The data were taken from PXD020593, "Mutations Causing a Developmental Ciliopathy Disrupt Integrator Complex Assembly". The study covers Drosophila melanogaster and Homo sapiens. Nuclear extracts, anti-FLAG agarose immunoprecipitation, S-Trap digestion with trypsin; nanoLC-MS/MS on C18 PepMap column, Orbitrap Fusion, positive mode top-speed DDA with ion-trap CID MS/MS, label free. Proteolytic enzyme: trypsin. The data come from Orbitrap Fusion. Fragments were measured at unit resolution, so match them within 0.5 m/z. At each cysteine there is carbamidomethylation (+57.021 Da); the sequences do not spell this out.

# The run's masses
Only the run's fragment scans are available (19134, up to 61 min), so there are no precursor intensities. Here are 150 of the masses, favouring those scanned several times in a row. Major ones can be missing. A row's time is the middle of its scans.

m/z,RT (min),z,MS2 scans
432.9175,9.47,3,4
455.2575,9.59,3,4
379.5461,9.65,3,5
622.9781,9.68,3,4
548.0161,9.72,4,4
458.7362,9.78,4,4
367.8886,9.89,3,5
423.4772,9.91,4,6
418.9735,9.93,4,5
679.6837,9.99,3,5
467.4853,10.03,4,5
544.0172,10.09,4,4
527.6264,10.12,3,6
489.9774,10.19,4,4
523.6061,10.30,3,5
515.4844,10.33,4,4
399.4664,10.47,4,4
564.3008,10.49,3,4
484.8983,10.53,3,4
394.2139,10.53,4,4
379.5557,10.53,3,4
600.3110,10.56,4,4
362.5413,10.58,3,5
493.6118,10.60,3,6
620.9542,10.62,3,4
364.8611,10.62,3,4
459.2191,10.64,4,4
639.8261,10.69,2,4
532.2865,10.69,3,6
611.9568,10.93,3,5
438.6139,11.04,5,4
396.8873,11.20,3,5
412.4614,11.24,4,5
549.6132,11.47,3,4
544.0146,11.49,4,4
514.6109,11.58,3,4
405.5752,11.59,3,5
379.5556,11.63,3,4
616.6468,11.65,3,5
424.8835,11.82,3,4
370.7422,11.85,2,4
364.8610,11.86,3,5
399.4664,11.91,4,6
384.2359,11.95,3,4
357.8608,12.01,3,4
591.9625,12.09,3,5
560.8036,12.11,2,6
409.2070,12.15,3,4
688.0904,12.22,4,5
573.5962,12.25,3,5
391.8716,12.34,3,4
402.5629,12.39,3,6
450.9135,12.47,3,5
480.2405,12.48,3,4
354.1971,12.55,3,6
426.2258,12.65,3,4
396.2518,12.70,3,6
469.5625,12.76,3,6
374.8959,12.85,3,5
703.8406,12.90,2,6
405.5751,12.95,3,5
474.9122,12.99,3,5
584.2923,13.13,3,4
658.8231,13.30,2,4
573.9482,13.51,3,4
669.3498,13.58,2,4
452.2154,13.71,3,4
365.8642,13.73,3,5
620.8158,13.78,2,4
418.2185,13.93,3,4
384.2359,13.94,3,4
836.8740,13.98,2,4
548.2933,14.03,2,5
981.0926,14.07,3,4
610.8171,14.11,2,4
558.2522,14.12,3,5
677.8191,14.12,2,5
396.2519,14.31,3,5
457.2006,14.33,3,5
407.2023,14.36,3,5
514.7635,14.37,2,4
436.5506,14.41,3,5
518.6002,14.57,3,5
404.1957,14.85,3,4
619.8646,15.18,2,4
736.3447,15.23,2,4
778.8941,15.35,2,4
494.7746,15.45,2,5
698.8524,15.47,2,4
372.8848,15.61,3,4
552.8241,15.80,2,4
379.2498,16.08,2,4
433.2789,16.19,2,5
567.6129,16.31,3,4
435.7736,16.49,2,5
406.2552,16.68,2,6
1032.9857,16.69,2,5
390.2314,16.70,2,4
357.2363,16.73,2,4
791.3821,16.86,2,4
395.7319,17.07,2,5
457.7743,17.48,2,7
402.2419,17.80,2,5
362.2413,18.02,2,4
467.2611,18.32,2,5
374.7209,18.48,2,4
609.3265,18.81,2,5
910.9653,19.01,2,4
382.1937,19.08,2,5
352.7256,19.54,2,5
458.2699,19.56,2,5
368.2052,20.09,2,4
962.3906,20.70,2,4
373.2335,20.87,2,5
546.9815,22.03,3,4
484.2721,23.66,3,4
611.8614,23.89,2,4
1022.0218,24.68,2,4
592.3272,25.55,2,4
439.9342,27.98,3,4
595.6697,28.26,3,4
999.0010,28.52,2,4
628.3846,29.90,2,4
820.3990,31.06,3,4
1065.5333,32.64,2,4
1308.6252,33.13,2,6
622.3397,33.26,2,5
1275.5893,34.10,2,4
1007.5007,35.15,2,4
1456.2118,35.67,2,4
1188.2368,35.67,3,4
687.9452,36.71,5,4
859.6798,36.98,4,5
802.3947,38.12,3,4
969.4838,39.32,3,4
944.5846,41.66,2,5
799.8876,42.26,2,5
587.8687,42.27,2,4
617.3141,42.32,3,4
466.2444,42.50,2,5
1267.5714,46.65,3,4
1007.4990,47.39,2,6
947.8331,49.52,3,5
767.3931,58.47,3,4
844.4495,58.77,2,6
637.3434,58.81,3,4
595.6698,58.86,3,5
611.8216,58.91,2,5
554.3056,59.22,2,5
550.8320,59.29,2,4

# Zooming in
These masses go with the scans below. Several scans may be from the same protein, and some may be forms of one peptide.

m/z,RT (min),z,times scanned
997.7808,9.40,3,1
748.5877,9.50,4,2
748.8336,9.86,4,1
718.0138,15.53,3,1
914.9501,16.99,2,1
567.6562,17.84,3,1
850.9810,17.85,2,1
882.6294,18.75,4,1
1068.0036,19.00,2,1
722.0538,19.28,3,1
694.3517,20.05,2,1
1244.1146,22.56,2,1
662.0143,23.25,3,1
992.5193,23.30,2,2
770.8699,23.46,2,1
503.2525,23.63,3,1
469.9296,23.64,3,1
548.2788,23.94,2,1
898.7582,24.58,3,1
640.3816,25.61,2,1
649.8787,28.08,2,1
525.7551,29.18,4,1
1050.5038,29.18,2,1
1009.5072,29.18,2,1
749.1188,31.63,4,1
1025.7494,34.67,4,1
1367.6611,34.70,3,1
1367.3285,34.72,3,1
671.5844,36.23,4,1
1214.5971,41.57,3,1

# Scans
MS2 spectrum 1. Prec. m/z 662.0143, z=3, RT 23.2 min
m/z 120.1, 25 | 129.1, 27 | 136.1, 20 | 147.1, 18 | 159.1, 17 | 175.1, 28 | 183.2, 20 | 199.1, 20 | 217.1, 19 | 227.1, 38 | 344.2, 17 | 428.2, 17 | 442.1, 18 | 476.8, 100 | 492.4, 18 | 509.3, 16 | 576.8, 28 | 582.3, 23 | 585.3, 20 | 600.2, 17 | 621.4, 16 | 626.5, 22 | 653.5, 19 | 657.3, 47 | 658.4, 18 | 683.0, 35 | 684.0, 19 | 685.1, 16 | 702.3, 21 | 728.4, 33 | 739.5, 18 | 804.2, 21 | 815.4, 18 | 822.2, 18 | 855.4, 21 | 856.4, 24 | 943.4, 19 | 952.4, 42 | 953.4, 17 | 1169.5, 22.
Ranked matches:
1. MLSGANQLPESGAAGNVVIR	probable
Protein: SD08724p (cindr, Q7YU85)
Marked peaks: y1 (175.1) | a2 (217.1) | b2-H2O (227.1) | b5-H2O (442.1) | y5-H2O (582.3) | y12++ (585.3) | y5 (600.2) | y6 (657.3) | y6 13C (658.4) | b7 (702.3) | y7 (728.4) | b8 (815.4) | y9 (856.4) | y10 (943.4) | y12 (1169.5)

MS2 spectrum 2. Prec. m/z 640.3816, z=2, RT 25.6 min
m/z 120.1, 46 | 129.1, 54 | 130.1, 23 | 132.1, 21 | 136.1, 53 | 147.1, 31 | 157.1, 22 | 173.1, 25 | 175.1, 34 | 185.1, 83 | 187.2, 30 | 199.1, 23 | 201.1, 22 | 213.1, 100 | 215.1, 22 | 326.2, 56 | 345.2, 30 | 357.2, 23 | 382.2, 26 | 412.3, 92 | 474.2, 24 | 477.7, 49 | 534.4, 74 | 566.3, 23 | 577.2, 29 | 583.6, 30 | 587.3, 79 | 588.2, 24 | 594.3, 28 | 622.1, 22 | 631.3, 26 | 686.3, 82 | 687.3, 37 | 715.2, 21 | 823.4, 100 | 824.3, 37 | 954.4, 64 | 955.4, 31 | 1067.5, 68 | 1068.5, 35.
Ranked matches:
1. IVLMHVIEGLR	confident
Protein: Wee1-like protein kinase (Wee1, P54350)
Marked peaks: y1-H2O (157.1) | y1 (175.1) | a2 (185.1) | b2 (213.1) | b3 (326.2) | y3 (345.2) | y7++ (412.3) | y4 (474.2) | y8++ (477.7) | y9++ (534.4) | a5 (566.3) | y5 (587.3) | y5 13C (588.2) | b5 (594.3) | p-H2O++ (631.3) | y6 (686.3) | y6 13C (687.3) | y7 (823.4) | y7 13C (824.3) | y8 (954.4) | y8 13C (955.4) | y9 (1067.5) | y9 13C (1068.5)

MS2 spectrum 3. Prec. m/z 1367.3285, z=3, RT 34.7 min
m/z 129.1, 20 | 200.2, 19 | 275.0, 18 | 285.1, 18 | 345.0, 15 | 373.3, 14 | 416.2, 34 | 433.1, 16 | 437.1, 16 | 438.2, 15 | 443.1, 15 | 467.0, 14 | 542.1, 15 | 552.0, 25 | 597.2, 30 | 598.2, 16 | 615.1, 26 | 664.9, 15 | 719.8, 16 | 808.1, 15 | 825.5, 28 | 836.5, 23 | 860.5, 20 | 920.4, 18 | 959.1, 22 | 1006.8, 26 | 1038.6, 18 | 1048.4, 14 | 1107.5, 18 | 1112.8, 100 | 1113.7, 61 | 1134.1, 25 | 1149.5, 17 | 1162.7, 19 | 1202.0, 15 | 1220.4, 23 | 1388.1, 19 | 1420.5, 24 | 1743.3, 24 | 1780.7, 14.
Ranked matches:
1. TSNLQAPIMQLEGHEGEIFTAEFHPEGELLLSSGFDR	possible
Protein: U5 small nuclear ribonucleoprotein 40 kDa protein (Dmel\CG3436, Q9VPL0), if the peptide is right
Marked peaks: b3-H2O (285.1) | b4 (416.2) | y3 (437.1) | b6-H2O or y11++ (597.2) | b6 (615.1) | b8 or b15++ (825.5) | b19++ (1048.4) | b30+++ (1107.5) | y31+++ (1162.7) | y25++ (1388.1) | y31++ (1743.3)

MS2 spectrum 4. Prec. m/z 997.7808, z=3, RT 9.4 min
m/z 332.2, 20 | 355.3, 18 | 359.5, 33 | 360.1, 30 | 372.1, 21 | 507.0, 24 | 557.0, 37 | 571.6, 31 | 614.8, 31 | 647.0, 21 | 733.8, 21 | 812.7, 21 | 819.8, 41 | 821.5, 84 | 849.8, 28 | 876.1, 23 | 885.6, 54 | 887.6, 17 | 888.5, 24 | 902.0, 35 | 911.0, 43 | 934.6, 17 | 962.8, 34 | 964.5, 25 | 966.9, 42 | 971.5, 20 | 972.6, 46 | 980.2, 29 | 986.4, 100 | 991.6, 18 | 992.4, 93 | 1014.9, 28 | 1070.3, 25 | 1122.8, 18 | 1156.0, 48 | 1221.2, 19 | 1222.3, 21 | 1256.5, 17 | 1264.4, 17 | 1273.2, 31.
Ranked matches:
1. SSNASSSQSQEEKPTSQLNNHQDASSSR	probable
Protein: SD08724p (cindr, Q7YU85)
Marked peaks: y3-NH3 or a4 (332.2) | b4 (360.1) | y5 (507.0) | y11++ (614.8) | y15++ (821.5) | y16++ (885.6) | y8 (887.6) | y25+++ (902.0) | b26+++ (911.0) | b10 (964.5) | y18++ (1014.9) | b12 (1222.3) | y23-H2O++ (1264.4) | y23++ (1273.2)

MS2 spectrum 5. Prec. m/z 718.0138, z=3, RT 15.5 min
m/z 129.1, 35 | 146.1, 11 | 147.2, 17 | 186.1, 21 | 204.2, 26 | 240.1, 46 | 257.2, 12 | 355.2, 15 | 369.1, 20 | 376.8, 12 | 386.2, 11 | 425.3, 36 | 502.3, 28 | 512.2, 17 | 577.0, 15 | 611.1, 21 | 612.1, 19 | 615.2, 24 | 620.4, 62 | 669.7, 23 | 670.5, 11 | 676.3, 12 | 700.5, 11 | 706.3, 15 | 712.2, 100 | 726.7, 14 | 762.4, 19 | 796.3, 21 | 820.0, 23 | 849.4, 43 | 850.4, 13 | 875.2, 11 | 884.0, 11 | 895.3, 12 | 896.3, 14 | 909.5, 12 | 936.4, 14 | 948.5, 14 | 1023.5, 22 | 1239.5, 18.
Ranked matches:
1. QQEQDANVSESSPHIANIGK	confident
Protein: F-actin-capping protein subunit beta (cpb, P48603)
Marked peaks: y1-H2O or b2++ (129.1) | y1 (147.2) | y2-H2O (186.1) | y2 (204.2) | b2-NH3 (240.1) | b2 (257.2) | b3-NH3 (369.1) | y7++ (376.8) | b3 (386.2) | y8++ (425.3) | y5 (502.3) | y10++ (512.2) | y11++ (577.0) | b5-H2O or y12-H2O++ (611.1) | y6 (615.2) | y12++ (620.4) | b6 or b13++ (700.5) | p-H2O+++ (712.2) | y14++ (726.7) | y15++ (762.4) | b7-H2O (796.3) | y16++ (820.0) | y8 (849.4) | y8 13C (850.4) | y17++ (884.0) | b8-H2O (895.3) | b8-NH3 (896.3) | b17-H2O++ (909.5) | y9 (936.4) | y18++ (948.5) | y10 (1023.5) | y12 (1239.5)

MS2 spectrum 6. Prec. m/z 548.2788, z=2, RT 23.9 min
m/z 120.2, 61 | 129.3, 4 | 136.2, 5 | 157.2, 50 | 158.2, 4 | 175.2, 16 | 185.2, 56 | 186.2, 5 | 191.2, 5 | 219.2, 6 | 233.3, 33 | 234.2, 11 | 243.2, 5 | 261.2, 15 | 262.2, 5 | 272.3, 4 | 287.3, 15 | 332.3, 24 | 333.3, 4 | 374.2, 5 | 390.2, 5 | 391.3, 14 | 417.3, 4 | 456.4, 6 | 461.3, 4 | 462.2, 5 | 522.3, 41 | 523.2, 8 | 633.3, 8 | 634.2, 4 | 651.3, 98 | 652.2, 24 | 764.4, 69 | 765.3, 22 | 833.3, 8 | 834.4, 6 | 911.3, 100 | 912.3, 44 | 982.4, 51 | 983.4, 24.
Ranked matches:
1. IAFLEMSER	confident
Protein: FI07225p (Ski6, Q9VK19)
Marked peaks: Imm-F (120.2) | a2 (157.2) | y1 (175.2) | b2 (185.2) | y2-NH3 (287.3) | b3 (332.3) | y3-NH3 (374.2) | y3 (391.3) | a4 (417.3) | y7++ (456.4) | y4 (522.3) | y4 13C (523.2) | y5-H2O (633.3) | y5 (651.3) | y5 13C (652.2) | y6 (764.4) | y6 13C (765.3) | y7 (911.3) | y7 13C (912.3) | y8 (982.4) | y8 13C (983.4)

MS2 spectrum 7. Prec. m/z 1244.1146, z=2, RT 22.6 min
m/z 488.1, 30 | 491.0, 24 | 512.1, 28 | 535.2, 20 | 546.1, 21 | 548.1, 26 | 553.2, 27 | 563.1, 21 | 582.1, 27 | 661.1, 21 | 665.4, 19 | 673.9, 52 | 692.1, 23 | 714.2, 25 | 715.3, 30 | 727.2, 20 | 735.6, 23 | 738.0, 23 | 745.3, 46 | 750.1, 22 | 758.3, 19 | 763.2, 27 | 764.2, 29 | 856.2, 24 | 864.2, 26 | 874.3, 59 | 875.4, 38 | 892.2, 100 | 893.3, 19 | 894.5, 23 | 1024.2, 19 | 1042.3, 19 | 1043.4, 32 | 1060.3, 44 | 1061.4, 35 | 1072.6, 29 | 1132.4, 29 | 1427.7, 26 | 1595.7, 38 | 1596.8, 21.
Ranked matches:
1. AEGSGPTYEPAPPTPTLATTASATAK	probable
Protein: Nucleoporin seh1 (Nup44A, Q7K2X8)
Marked peaks: y6 (548.1) | b7-H2O (582.1) | y15++ (714.2) | b8-H2O (745.3) | y16++ or y8 (750.1) | b8 (763.2) | a9 (864.2) | b9-H2O (874.3) | b9-H2O 13C (875.4) | b9 (892.2) | b9 13C (893.3) | b11-H2O (1042.3) | y21++ (1043.4) | b11 (1060.3) | b11 13C (1061.4) | y12 (1132.4) | y15 (1427.7) | y17 (1595.7) | y17 13C (1596.8)

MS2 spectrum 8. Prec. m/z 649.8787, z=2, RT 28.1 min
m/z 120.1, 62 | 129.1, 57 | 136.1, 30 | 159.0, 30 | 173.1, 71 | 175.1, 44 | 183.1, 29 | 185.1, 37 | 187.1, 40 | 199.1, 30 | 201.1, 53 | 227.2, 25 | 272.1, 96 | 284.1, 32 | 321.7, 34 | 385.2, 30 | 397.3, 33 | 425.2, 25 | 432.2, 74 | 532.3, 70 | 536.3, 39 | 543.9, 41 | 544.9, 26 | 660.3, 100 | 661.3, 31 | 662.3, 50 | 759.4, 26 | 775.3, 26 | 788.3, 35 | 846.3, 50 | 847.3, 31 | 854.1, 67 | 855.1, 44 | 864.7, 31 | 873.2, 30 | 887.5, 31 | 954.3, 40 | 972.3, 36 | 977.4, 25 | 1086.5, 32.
Ranked matches:
1. LVPTLIIMENR	probable
Protein: Vacuolar protein sorting-associated protein 18 homolog (dor, Q24314)
Marked peaks: y1 (175.1) | a2 (185.1) | y9++ (543.9) | y5 (662.3) | y6 (775.3) | y9 (1086.5)

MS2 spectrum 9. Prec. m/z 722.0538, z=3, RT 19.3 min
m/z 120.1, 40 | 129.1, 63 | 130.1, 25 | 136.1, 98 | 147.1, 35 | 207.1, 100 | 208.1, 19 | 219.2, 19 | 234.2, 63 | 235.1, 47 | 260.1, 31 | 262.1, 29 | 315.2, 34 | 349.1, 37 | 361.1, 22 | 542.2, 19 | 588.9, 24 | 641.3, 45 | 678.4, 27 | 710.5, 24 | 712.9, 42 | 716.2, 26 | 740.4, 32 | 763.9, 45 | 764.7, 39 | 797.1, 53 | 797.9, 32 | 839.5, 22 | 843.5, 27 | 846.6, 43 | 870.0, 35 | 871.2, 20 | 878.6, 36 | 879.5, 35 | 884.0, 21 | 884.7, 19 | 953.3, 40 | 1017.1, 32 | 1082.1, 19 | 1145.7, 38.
Ranked matches:
1. MQTGHVEVEADKVVVLNPAK	confident
Protein: Aspartyl-tRNA synthetase, mitochondrial, isoform D (AspRS-m, M9PDL2)
Marked peaks: y1-H2O (129.1) | y1 (147.1) | b2 (260.1) | y3 (315.2) | b3 (361.1) | y6 (641.3) | y19+++ (678.4) | b13++ (712.9) | p-H2O+++ (716.2) | y7 (740.4) | y8 (839.5) | y18++ (953.3) | y19++ (1017.1)

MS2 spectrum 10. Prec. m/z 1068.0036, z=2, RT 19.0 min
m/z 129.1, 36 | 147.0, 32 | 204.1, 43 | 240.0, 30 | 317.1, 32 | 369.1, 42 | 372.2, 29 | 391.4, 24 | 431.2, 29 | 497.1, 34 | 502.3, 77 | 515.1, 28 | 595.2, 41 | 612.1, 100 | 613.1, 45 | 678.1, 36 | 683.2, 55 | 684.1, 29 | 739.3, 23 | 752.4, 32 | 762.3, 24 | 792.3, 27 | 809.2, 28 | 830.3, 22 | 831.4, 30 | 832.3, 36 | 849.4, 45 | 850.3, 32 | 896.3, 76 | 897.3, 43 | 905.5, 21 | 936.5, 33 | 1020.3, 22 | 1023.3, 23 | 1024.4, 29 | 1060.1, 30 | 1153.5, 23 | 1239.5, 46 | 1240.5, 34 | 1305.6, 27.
Compared with scan 5, this peptide measures about 17.03 Da lighter. Shared peaks include that scan's y1, y2, y5, y8, y9, y10, y12 and y15++. Moved by the same mass: that scan's b2 to 240.0, b3 to 369.1.
Ranked matches:
1. [-17.0265]-QQEQDANVSESSPHIANIGK	confident
Protein: F-actin-capping protein subunit beta (cpb, P48603)
Marked peaks: y1-H2O (129.1) | y1 (147.0) | y2 (204.1) | b2 (240.0) | y3 (317.1) | b3 (369.1) | y4 (431.2) | b4 (497.1) | y5 (502.3) | b5-NH3 (595.2) | b5 (612.1) | b5 13C (613.1) | b6 (683.2) | b6 13C (684.1) | y7 (752.4) | y15++ (762.3) | y8-H2O (831.4) | y8 (849.4) | y8 13C (850.3) | b8 (896.3) | b8 13C (897.3) | y9 (936.5) | y10 (1023.3) | y12 (1239.5) | y12 13C (1240.5)

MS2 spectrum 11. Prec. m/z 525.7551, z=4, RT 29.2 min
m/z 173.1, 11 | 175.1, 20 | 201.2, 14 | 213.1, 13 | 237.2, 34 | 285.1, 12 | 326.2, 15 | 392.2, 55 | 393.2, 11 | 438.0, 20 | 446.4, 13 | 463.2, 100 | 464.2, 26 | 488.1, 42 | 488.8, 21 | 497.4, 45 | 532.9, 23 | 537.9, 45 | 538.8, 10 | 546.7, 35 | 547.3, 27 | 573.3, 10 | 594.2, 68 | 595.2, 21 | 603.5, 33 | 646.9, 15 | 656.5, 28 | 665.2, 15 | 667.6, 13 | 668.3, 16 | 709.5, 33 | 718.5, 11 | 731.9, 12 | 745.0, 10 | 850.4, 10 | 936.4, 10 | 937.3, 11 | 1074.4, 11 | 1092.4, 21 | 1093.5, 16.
Ranked matches:
1. FHIDHLETVIETAMAGCR	confident
Protein: FI07225p (Ski6, Q9VK19)
Marked peaks: y1 (175.1) | b2 (285.1) | y3 (392.2) | y3 13C (393.2) | y4 (463.2) | y4 13C (464.2) | b8++ (497.4) | b9-H2O++ (537.9) | b9++ (546.7) | y5 (594.2) | y5 13C (595.2) | b10++ (603.5) | y6 (665.2) | b12-H2O++ (709.5) | b12++ (718.5) | b13-H2O++ (745.0) | b9 (1092.4) | b9 13C (1093.5)

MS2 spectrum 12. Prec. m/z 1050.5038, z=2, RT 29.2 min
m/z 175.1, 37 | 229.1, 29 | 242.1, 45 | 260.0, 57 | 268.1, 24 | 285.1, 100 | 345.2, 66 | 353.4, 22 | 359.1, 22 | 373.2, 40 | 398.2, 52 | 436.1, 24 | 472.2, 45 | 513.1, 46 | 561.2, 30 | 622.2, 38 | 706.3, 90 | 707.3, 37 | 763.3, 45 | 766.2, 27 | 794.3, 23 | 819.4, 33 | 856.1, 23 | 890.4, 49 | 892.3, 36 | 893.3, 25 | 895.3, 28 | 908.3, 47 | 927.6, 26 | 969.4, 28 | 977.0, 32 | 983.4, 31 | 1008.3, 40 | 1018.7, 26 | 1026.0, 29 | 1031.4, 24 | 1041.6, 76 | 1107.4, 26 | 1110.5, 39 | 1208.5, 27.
Ranked matches:
1. FHIDHLETVIETAMAGCR	confident
Protein: FI07225p (Ski6, Q9VK19)
Marked peaks: y1 (175.1) | b2 (285.1) | b3 (398.2) | b4 (513.1) | a5 (622.2) | b6 (763.3) | y7 (766.2) | y14++ (794.3) | b14++ (819.4) | b7 (892.3) | b7 13C (893.3) | y8 (895.3) | y16++ (908.3) | y17++ (977.0) | y9 (1008.3) | p-H2O++ (1041.6) | y10 (1107.4) | y11 (1208.5)

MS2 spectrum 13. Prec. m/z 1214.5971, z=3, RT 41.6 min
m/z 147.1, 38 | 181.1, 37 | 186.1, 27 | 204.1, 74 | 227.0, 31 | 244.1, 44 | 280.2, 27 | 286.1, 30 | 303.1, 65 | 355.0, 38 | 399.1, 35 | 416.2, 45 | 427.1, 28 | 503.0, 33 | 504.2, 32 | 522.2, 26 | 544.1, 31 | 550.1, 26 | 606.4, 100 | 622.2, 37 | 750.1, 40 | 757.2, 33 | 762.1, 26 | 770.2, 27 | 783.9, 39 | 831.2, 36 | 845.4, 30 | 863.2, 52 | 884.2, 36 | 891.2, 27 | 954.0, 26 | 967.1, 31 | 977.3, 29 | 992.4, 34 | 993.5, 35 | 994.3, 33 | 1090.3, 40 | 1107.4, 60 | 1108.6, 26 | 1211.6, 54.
Ranked matches:
1. DGYGQTQLMIEDQSLSDTFLSTPEQTVIQIVGK	probable
Protein: Aspartyl-tRNA synthetase, mitochondrial, isoform D (AspRS-m, M9PDL2)
Marked peaks: y1 (147.1) | y2-H2O (186.1) | y2 (204.1) | y3 (303.1) | y4 (416.2) | b5-H2O (503.0) | y5 (544.1) | y11++ (606.4) | b6 (622.2) | b7 (750.1) | b8 (863.2) | b16++ (884.2) | b9-NH3 (977.3) | b18++ (992.4) | b10 (1107.4) | b10 13C (1108.6) | y11 (1211.6)

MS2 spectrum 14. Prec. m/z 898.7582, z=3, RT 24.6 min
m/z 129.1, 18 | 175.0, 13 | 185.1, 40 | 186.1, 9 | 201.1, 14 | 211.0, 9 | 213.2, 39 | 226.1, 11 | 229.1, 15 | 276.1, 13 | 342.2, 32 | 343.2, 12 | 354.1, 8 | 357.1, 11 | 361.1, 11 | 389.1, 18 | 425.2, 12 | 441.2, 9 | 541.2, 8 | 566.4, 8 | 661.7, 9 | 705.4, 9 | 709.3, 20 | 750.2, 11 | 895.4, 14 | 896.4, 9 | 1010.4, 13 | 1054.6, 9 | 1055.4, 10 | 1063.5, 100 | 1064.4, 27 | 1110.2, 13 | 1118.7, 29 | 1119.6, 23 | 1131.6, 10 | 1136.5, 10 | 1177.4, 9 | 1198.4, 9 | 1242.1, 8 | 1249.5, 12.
Ranked matches:
1. LVEVQPQQTKDDDGMDSVYEELR	probable
Protein: Wee1-like protein kinase (Wee1, P54350)
Marked peaks: y1 (175.0) | a2 (185.1) | b2 (213.2) | b3 (342.2) | b4 (441.2) | y5 (709.3) | y7 (895.4) | y7 13C (896.4) | y8 (1010.4) | y18-H2O++ (1054.6) | y18++ (1063.5) | y19-H2O++ (1118.7) | y20++ (1177.4) | y10 (1198.4)

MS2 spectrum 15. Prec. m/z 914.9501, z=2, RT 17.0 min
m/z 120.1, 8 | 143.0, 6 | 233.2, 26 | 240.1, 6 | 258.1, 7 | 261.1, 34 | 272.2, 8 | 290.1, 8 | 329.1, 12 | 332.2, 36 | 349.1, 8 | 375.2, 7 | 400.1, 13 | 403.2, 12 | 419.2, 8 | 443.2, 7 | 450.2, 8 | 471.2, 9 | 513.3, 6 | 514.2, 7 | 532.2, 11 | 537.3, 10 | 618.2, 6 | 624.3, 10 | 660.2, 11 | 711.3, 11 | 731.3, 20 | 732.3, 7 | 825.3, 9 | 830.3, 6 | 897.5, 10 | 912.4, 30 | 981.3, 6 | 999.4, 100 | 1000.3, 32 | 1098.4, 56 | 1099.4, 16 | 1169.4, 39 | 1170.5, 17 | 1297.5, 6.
Ranked matches:
1. LFAAEQAVSSNSSSTTTK	confident
Protein: SD08724p (cindr, Q7YU85)
Marked peaks: Imm-F (120.1) | a2 (233.2) | b2 (261.1) | b3 (332.2) | y3 (349.1) | a4 (375.2) | b4 (403.2) | y4 (450.2) | b5-H2O (514.2) | b5 (532.2) | y5 (537.3) | y6 (624.3) | b6 (660.2) | y7 (711.3) | b7 (731.3) | b7 13C (732.3) | y8 (825.3) | b8 (830.3) | y9 (912.4) | y10-H2O (981.3) | y10 (999.4) | y10 13C (1000.3) | y11 (1098.4) | y11 13C (1099.4) | y12 (1169.4) | y12 13C (1170.5) | y13 (1297.5)

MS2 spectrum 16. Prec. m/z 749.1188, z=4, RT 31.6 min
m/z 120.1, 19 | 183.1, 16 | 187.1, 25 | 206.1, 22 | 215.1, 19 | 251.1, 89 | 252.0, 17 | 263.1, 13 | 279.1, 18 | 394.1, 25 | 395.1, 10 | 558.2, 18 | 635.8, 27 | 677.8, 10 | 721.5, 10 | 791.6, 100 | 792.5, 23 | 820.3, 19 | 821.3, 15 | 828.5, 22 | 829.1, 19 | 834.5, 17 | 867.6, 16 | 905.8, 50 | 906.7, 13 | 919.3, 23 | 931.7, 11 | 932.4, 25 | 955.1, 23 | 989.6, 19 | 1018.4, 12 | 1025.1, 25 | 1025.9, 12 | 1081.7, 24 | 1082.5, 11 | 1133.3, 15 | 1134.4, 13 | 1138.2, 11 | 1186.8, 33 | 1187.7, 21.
Ranked matches:
1. MFDVEPIIADHKDVIHDVVFDYYGR	confident
Protein: Nucleoporin seh1 (Nup44A, Q7K2X8)
Marked peaks: Imm-F (120.1) | y2-NH3 (215.1) | a2 (251.1) | b2 (279.1) | b3 (394.1) | y4 (558.2) | y10++ (635.8) | y18+++ (721.5) | y20+++ (791.6) | y6 (820.3) | y21+++ (834.5) | y23+++ (905.8) | y7 (919.3) | y15++ (932.4) | y24+++ (955.1) | y16++ (989.6) | y8 (1018.4) | y17++ (1025.1) | y18++ (1081.7) | y9 (1133.3) | y9 13C (1134.4) | y19++ (1138.2) | y20++ (1186.8)

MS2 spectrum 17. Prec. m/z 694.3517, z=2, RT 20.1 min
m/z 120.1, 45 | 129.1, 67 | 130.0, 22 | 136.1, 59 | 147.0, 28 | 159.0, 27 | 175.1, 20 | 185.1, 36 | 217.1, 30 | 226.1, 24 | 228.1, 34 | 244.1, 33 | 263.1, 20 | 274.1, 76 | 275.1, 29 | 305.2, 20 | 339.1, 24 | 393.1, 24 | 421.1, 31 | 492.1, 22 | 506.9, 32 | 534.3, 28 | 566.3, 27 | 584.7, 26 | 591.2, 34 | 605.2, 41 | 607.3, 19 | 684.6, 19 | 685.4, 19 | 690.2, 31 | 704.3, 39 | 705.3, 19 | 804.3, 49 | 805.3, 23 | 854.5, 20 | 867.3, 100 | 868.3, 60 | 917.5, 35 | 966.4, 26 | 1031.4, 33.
Ranked matches:
1. ENLNLNVNAMQK	confident
Protein: Wee1-like protein kinase (Wee1, P54350)
Marked peaks: y1-H2O (129.1) | y1 (147.0) | b2-H2O (226.1) | b2 (244.1) | b3-H2O (339.1) | b5-H2O (566.3) | y5 (591.2) | y6 (690.2) | y7 (804.3) | y7 13C (805.3) | y8 (917.5) | y9 (1031.4)

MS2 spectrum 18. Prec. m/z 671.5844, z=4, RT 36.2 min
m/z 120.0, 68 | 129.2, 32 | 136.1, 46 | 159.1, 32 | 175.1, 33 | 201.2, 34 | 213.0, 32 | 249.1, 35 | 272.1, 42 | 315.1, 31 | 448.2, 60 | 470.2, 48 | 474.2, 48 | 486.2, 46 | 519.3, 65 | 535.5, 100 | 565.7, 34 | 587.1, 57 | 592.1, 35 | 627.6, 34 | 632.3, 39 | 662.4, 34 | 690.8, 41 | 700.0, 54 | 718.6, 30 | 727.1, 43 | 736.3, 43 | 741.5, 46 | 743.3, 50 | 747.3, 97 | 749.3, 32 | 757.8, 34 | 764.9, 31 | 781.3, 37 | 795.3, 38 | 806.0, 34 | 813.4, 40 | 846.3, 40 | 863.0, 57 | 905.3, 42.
Ranked matches:
1. KSDHSDDDAVIQSVLNLVDLAGSER	confident
Protein: Kinesin-like kinetochore motor protein CENP-meta (cmet, Q9NCG0)
Marked peaks: y1 (175.1) | y4 (448.2) | b9++ (486.2) | y5 (519.3) | y6 (632.3) | b13++ (700.0) | y7 (747.3) | b14++ (749.3) | b15++ (806.0) | y8 (846.3) | b16++ (863.0)

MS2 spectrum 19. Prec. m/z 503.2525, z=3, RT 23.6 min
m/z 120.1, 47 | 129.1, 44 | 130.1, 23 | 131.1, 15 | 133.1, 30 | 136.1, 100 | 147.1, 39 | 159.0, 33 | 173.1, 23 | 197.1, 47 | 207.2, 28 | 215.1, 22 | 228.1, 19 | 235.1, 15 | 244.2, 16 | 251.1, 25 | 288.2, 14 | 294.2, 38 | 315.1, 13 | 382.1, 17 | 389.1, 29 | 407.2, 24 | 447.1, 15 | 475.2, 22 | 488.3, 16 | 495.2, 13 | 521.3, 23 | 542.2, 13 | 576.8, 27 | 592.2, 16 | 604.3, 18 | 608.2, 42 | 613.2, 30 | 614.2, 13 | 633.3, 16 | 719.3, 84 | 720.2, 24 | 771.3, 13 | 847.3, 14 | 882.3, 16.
Ranked matches:
1. EILHEDYSNLFK	confident
Protein: Wee1-like protein kinase (Wee1, P54350)
Marked peaks: Imm-F (120.1) | y1-H2O (129.1) | Imm-Y (136.1) | y1 (147.1) | a2 (215.1) | y2 (294.2) | y3-H2O (389.1) | y3 (407.2) | b4-H2O (475.2) | y4 (521.3) | b9-H2O++ (542.2) | y9++ (576.8) | b5-H2O (604.3) | y5 (608.2) | y10++ (633.3) | b6-H2O (719.3) | b6-H2O 13C (720.2) | y6 (771.3)

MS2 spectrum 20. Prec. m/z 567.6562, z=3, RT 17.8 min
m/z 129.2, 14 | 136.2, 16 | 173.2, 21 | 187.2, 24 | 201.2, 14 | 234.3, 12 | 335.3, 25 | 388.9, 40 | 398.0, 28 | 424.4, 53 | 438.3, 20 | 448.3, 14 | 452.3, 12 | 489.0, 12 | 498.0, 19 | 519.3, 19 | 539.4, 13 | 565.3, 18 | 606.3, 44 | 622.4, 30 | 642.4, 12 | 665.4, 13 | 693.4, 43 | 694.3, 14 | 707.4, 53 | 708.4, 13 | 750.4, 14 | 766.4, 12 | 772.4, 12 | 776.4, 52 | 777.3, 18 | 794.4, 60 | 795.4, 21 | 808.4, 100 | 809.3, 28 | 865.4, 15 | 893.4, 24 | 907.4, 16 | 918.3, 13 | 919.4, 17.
Ranked matches:
1. RPPTIGATVTTSALTSK	confident
Protein: SD08724p (cindr, Q7YU85)
Marked peaks: y2 (234.3) | y3 (335.3) | b8-H2O++ (388.9) | b8++ (398.0) | b9-H2O++ (438.3) | y4 (448.3) | b4 (452.3) | b10-H2O++ (489.0) | b10++ (498.0) | y5 (519.3) | b11-H2O++ (539.4) | b5 (565.3) | y6 (606.3) | b6 (622.4) | a7 (665.4) | b7 (693.4) | b7 13C (694.3) | y7 (707.4) | y7 13C (708.4) | b8-H2O (776.4) | b8-H2O 13C (777.3) | b8 (794.4) | b8 13C (795.4) | y8 (808.4) | y8 13C (809.3) | b9 (893.4) | y9 (907.4)

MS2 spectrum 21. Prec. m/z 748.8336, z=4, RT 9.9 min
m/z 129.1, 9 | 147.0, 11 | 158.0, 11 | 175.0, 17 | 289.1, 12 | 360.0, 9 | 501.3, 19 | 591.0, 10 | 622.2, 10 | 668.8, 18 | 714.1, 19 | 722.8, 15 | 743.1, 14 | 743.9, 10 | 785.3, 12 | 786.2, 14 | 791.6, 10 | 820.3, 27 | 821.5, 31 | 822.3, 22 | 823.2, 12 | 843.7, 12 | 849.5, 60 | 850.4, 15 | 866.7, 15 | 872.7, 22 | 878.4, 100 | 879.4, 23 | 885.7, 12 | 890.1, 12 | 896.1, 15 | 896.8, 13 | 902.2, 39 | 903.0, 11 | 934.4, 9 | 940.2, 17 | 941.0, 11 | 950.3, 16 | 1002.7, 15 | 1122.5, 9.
Relative to scan 4, the neutral mass is about 0.98 Da heavier. The peaks in common include that scan's b4, y15++ and y25+++.
Ranked matches:
1. SSNASSSQSQEEKPTSQLN[+0.9840]NHQDASSSR	possible
2. SSNASSSQSQEEKPTSQLNN[+0.9840]HQDASSSR	unlikely
3. SSNASSSQSQEEKPTSQ[+0.9840]LNNHQDASSSR	unlikely
4. SSNASSSQSQEEKPTSQLNNHQ[+0.9840]DASSSR	unlikely
Protein: SD08724p (cindr, Q7YU85)
Marked peaks for the first candidate: a2 (147.0) | y1-NH3 or b2-NH3 (158.0) | y1 or b2 (175.0) | b3 (289.1) | b4 (360.0) | y9++ (501.3) | y6 (622.2) | y13++ (722.8) | y21+++ (791.6) | y15++ (821.5) | y23+++ (849.5) | y24+++ (878.4) | y25+++ (902.2) | y26+++ or b27+++ (940.2) | y17++ (950.3) | y20++ or b21++ (1122.5)

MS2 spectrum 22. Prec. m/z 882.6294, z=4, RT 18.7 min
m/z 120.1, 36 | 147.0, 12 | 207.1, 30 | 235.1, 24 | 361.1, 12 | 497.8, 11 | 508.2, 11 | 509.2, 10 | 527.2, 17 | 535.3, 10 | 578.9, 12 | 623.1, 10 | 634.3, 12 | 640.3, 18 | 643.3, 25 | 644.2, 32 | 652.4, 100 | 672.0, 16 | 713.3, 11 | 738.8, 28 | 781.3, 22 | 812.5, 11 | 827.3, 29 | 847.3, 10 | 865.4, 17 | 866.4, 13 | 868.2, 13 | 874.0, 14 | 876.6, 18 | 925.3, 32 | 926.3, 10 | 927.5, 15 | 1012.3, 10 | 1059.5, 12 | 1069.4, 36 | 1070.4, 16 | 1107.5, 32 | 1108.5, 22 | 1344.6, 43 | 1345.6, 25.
Ranked matches:
1. LYHLSVVDEEEPSTNNTSHEQEDDDPDQER	probable
Protein: Aspartyl-tRNA synthetase, mitochondrial, isoform D (AspRS-m, M9PDL2)
Marked peaks: b4 (527.2) | y5 (644.2) | b6 (713.3) | y19+++ (738.8) | b7 (812.5) | b22+++ (847.3) | b8 (927.5) | y19++ (1107.5)

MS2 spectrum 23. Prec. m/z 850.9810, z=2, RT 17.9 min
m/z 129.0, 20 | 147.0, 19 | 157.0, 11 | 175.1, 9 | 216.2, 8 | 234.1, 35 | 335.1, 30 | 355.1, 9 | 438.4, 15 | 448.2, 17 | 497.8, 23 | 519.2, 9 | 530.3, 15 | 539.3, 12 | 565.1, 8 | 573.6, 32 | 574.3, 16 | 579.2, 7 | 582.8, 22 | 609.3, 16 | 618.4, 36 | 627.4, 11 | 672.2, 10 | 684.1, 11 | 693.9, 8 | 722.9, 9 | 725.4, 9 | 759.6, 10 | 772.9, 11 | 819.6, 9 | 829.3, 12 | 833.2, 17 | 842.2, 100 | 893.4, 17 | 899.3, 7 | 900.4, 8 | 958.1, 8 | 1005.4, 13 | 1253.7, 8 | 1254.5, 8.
Same neutral mass as scan 20, in a different charge state and at about the same time. The peaks in common include that scan's b9, b10++, y2, y3, y4 and y5.
Ranked matches:
1. RPPTIGATVTTSALTSK	confident
Protein: SD08724p (cindr, Q7YU85)
Marked peaks: a1 or y1-H2O (129.0) | y1 (147.0) | y2-H2O (216.2) | y2 (234.1) | y3 (335.1) | y4 (448.2) | b10++ (497.8) | y5 (519.2) | b13-H2O++ (618.4) | b13++ (627.4) | b14++ (684.1) | y16++ (772.9) | p-H2O++ (842.2) | b9 (893.4) | b13 (1253.7) | b13 13C (1254.5)

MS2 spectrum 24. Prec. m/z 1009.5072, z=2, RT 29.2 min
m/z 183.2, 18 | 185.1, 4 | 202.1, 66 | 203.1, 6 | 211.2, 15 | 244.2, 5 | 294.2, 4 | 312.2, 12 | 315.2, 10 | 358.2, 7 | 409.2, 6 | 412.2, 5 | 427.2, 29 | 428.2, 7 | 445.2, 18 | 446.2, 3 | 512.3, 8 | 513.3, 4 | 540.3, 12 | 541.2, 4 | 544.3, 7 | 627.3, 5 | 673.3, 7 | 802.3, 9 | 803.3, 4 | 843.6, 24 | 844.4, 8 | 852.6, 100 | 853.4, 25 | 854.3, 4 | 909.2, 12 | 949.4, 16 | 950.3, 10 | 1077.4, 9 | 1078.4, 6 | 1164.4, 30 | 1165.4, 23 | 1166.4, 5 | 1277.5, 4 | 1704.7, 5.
Ranked matches:
1. SNIPLTDISQFEEVSGGPK	confident
Protein: FI07225p (Ski6, Q9VK19)
Marked peaks: b2-NH3 (185.1) | b2 (202.1) | y2 (244.2) | b3 (315.2) | y4 (358.2) | b4 (412.2) | y5-H2O (427.2) | y5 (445.2) | y5 13C (446.2) | y6 (544.3) | y7 (673.3) | y8 (802.3) | y8 13C (803.3) | y16-H2O++ (843.6) | y16++ (852.6) | y17++ (909.2) | y9 (949.4) | y9 13C (950.3) | y10 (1077.4) | y10 13C (1078.4) | y11 (1164.4) | y11 13C (1165.4) | y12 (1277.5)

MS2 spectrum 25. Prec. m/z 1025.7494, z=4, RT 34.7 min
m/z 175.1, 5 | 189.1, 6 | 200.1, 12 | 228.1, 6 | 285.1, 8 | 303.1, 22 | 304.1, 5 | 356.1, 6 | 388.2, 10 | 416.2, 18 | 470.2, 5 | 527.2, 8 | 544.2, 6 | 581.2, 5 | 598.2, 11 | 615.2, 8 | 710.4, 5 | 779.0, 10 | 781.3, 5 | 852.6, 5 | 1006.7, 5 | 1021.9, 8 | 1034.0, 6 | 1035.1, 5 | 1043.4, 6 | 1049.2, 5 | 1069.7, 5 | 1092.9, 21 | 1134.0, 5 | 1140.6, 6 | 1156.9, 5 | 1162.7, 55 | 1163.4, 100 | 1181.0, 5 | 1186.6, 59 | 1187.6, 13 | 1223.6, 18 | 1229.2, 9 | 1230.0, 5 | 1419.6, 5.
Ranked matches:
1. TSNLQAPIMQLEGHEGEIFTAEFHPEGELLLSSGFDR	probable
Protein: U5 small nuclear ribonucleoprotein 40 kDa protein (Dmel\CG3436, Q9VPL0)
Marked peaks: y1 (175.1) | b2 (189.1) | b3-H2O (285.1) | b3 (303.1) | a4 (388.2) | b4 (416.2) | b5-NH3 (527.2) | b5 (544.2) | y5 (581.2) | b6-NH3 (598.2) | b6 (615.2) | y13++ (710.4) | y14++ (779.0) | y7 (781.3) | y15++ (852.6) | y29+++ (1092.9) | y31+++ (1162.7) | y32+++ (1186.6) | y33+++ (1229.2) | y13 (1419.6)

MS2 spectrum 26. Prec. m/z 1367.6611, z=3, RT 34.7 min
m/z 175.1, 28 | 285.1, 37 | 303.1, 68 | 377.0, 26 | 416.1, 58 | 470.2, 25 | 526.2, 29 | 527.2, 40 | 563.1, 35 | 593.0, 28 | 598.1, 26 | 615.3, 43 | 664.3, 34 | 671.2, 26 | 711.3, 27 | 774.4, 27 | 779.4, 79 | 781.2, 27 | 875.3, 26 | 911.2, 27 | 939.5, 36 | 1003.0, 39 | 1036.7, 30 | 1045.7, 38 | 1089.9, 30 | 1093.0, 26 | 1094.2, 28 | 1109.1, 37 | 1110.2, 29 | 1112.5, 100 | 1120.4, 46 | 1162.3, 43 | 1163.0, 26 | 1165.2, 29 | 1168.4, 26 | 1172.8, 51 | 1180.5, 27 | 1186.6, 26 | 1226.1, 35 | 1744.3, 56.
Ranked matches:
1. TSNLQAPIMQLEGHEGEIFTAEFHPEGELLLSSGFDR selected as M+1	possible
Protein: U5 small nuclear ribonucleoprotein 40 kDa protein (Dmel\CG3436, Q9VPL0), if the peptide is right
Marked peaks: y1 (175.1) | b3-H2O (285.1) | b3 (303.1) | b4 (416.1) | b5-H2O (526.2) | b5-NH3 (527.2) | b6-NH3 (598.1) | b6 (615.3) | y7 (781.2) | b9-NH3 (939.5) | y18++ (1003.0) | b11-NH3 or y32-H2O+++ (1180.5) | y32+++ (1186.6) | y22++ (1226.1)

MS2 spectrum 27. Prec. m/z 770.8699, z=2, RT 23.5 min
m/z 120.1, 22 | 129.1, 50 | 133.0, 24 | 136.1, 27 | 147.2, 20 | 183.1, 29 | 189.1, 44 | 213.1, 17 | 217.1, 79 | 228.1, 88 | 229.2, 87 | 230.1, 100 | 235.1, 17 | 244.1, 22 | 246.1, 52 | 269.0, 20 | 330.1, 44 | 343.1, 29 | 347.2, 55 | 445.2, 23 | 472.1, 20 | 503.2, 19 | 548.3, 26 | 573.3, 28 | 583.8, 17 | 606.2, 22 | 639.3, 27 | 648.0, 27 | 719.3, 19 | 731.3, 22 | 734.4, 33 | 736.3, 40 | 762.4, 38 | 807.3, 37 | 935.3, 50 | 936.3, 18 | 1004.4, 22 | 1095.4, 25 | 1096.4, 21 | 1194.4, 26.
Ranked matches:
1. SELDKYAQCVTQV	confident
Protein: SD08724p (cindr, Q7YU85)
Marked peaks: Imm-Y (136.1) | a2 (189.1) | b2 (217.1) | y2-H2O (228.1) | y2 (246.1) | b3 (330.1) | y3 (347.2) | b4 (445.2) | b9++ (548.3) | b5 (573.3) | y5 (606.2) | b6-NH3 (719.3) | y6 (734.4) | b6 (736.3) | b7 (807.3) | b8 (935.3) | b8 13C (936.3) | b9 (1095.4) | b9 13C (1096.4)

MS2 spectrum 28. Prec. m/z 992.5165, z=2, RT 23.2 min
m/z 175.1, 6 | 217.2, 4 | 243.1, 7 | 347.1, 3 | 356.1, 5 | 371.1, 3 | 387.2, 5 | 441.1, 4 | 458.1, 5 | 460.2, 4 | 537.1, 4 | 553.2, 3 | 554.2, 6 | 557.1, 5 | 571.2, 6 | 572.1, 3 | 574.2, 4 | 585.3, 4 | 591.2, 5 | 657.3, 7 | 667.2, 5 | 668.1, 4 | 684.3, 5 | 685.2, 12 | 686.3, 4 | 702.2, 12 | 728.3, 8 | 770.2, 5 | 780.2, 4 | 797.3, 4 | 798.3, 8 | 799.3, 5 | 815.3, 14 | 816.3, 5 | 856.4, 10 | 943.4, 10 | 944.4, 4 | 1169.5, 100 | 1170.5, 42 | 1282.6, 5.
Same neutral mass as scan 1, at another charge and at about the same time. The peaks in common include that scan's b8, y1, y6, y7, y9, y10, y12 and y12++.
Ranked matches:
1. MLSGANQLPESGAAGNVVIR	confident
Protein: SD08724p (cindr, Q7YU85)
Marked peaks: y1 (175.1) | a2 (217.2) | b4-H2O (371.1) | y3 (387.2) | b5 (460.2) | b6-NH3 (557.1) | b6 (574.2) | y12++ (585.3) | y6 (657.3) | b7-H2O (684.3) | b7-NH3 (685.2) | b7-NH3 13C (686.3) | b7 (702.2) | y7 (728.3) | b8-H2O (797.3) | b8-NH3 (798.3) | y8 (799.3) | b8 (815.3) | b8 13C (816.3) | y9 (856.4) | y10 (943.4) | y10 13C (944.4) | y12 (1169.5) | y12 13C (1170.5) | y13 (1282.6)

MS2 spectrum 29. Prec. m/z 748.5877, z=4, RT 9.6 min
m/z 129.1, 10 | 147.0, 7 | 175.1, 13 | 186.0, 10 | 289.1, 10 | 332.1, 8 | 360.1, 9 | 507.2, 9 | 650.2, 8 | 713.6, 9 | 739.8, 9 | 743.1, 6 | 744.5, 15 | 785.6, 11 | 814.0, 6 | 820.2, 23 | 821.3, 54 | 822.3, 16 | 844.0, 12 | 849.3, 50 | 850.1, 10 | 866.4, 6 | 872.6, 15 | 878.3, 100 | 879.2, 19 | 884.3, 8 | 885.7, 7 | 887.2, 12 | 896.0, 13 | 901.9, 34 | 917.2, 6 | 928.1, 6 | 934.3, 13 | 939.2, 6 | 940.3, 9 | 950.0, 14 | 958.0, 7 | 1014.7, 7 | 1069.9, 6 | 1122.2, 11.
The same neutral mass as scan 4, in a different charge state and at about the same time. The peaks in common include scan 4's b4, y5, y15++, y16++, y18++ and y25+++.
Ranked matches:
1. SSNASSSQSQEEKPTSQLNNHQDASSSR	probable
Protein: SD08724p (cindr, Q7YU85)
Marked peaks: a2 (147.0) | y1 or b2 (175.1) | b3 (289.1) | y3-NH3 or a4 (332.1) | b4 (360.1) | y5 (507.2) | y22+++ (820.2) | y15++ (821.3) | y23+++ (849.3) | y24+++ (878.3) | y16++ (885.7) | y25+++ (901.9) | b18++ (939.2) | y17++ (950.0) | y18++ (1014.7) | y20++ (1122.2)

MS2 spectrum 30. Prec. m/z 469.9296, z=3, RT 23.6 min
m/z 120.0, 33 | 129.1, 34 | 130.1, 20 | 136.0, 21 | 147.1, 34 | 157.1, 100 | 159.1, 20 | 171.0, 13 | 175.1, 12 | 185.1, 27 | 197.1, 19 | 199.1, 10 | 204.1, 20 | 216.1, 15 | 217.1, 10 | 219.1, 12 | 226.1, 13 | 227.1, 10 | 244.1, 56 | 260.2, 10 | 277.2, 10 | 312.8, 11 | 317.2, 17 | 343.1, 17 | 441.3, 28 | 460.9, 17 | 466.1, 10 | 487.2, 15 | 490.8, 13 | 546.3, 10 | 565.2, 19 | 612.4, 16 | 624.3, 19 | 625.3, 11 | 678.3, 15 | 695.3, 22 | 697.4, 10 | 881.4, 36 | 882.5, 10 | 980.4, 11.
Ranked matches:
1. ALNEVWAHAVLGK	confident
Protein: Wee1-like protein kinase (Wee1, P54350)
Marked peaks: y1-H2O (129.1) | y1 (147.1) | a2 (157.1) | Imm-W (159.1) | b2 (185.1) | y2 (204.1) | y5++ (244.1) | y6++ (312.8) | y3 (317.2) | y8++ (441.3) | y5 (487.2) | y9++ (490.8) | b10++ or y10-H2O++ (546.3) | y11++ (612.4) | y6 (624.3) | y7-NH3 (678.3) | y7 or b6-H2O (695.3) | y8 (881.4) | y8 13C (882.5) | y9 (980.4)

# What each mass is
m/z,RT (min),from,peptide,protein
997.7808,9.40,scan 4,SSNASSSQSQEEKPTSQLNNHQDASSSR,cindr
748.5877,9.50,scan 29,SSNASSSQSQEEKPTSQLNNHQDASSSR,cindr
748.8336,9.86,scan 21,SSNASSSQSQEEKPTSQLN[+0.9840]NHQDASSSR (site uncertain),cindr
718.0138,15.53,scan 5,QQEQDANVSESSPHIANIGK,cpb
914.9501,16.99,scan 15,LFAAEQAVSSNSSSTTTK,cindr
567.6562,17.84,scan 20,RPPTIGATVTTSALTSK,cindr
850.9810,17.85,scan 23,RPPTIGATVTTSALTSK,cindr
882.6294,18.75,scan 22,LYHLSVVDEEEPSTNNTSHEQEDDDPDQER,AspRS-m
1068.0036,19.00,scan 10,[-17.0265]-QQEQDANVSESSPHIANIGK,cpb
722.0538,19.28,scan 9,MQTGHVEVEADKVVVLNPAK,AspRS-m
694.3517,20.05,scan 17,ENLNLNVNAMQK,Wee1
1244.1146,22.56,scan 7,AEGSGPTYEPAPPTPTLATTASATAK,Nup44A
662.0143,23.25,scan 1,MLSGANQLPESGAAGNVVIR,cindr
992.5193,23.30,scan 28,MLSGANQLPESGAAGNVVIR,cindr
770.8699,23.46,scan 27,SELDKYAQCVTQV,cindr
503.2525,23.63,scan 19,EILHEDYSNLFK,Wee1
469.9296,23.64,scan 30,ALNEVWAHAVLGK,Wee1
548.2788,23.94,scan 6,IAFLEMSER,Ski6
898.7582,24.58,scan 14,LVEVQPQQTKDDDGMDSVYEELR,Wee1
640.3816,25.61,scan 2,IVLMHVIEGLR,Wee1
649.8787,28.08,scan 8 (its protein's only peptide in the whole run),LVPTLIIMENR,dor (rests on one peptide)
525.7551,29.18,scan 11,FHIDHLETVIETAMAGCR,Ski6
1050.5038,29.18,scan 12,FHIDHLETVIETAMAGCR,Ski6
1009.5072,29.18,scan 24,SNIPLTDISQFEEVSGGPK,Ski6
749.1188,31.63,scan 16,MFDVEPIIADHKDVIHDVVFDYYGR,Nup44A
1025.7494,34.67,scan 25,TSNLQAPIMQLEGHEGEIFTAEFHPEGELLLSSGFDR,U5 small nuclear ribonucleoprotein 40 kDa protein (Q9VPL0)
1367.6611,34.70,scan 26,TSNLQAPIMQLEGHEGEIFTAEFHPEGELLLSSGFDR selected as M+1 (uncertain),"U5 small nuclear ribonucleoprotein 40 kDa protein (Q9VPL0), if the peptide is right"
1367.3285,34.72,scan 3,TSNLQAPIMQLEGHEGEIFTAEFHPEGELLLSSGFDR (uncertain),"U5 small nuclear ribonucleoprotein 40 kDa protein (Q9VPL0), if the peptide is right"
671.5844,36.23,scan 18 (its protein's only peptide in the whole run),KSDHSDDDAVIQSVLNLVDLAGSER,cmet (rests on one peptide)
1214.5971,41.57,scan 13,DGYGQTQLMIEDQSLSDTFLSTPEQTVIQIVGK,AspRS-m

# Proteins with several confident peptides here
- Scans 1, 4, 15, 20, 21, 23, 27, 28 and 29: 5 peptides of SD08724p (cindr, Q7YU85). These scans cover residues 160-176, 549-568, 708-725, 800-827 and 868-880 of its 880 residues.
- Scans 2, 14, 17, 19 and 30: 5 peptides of Wee1-like protein kinase (Wee1, P54350). These scans cover residues 184-195, 283-295, 340-350, 378-400 and 435-446 of its 609 residues.
- Scans 6, 11, 12 and 24: 3 peptides of FI07225p (Ski6, Q9VK19). These scans cover residues 163-181 and 193-219 of its 246 residues.
- Scans 7 and 16: 2 peptides of Nucleoporin seh1 (Nup44A, Q7K2X8). These scans cover residues 1-25 and 315-340 of its 354 residues.
- Scans 9, 13 and 22: 3 peptides of Aspartyl-tRNA synthetase, mitochondrial, isoform D (AspRS-m, M9PDL2). These scans cover residues 326-358, 545-564 and 1036-1065 of its 1139 residues.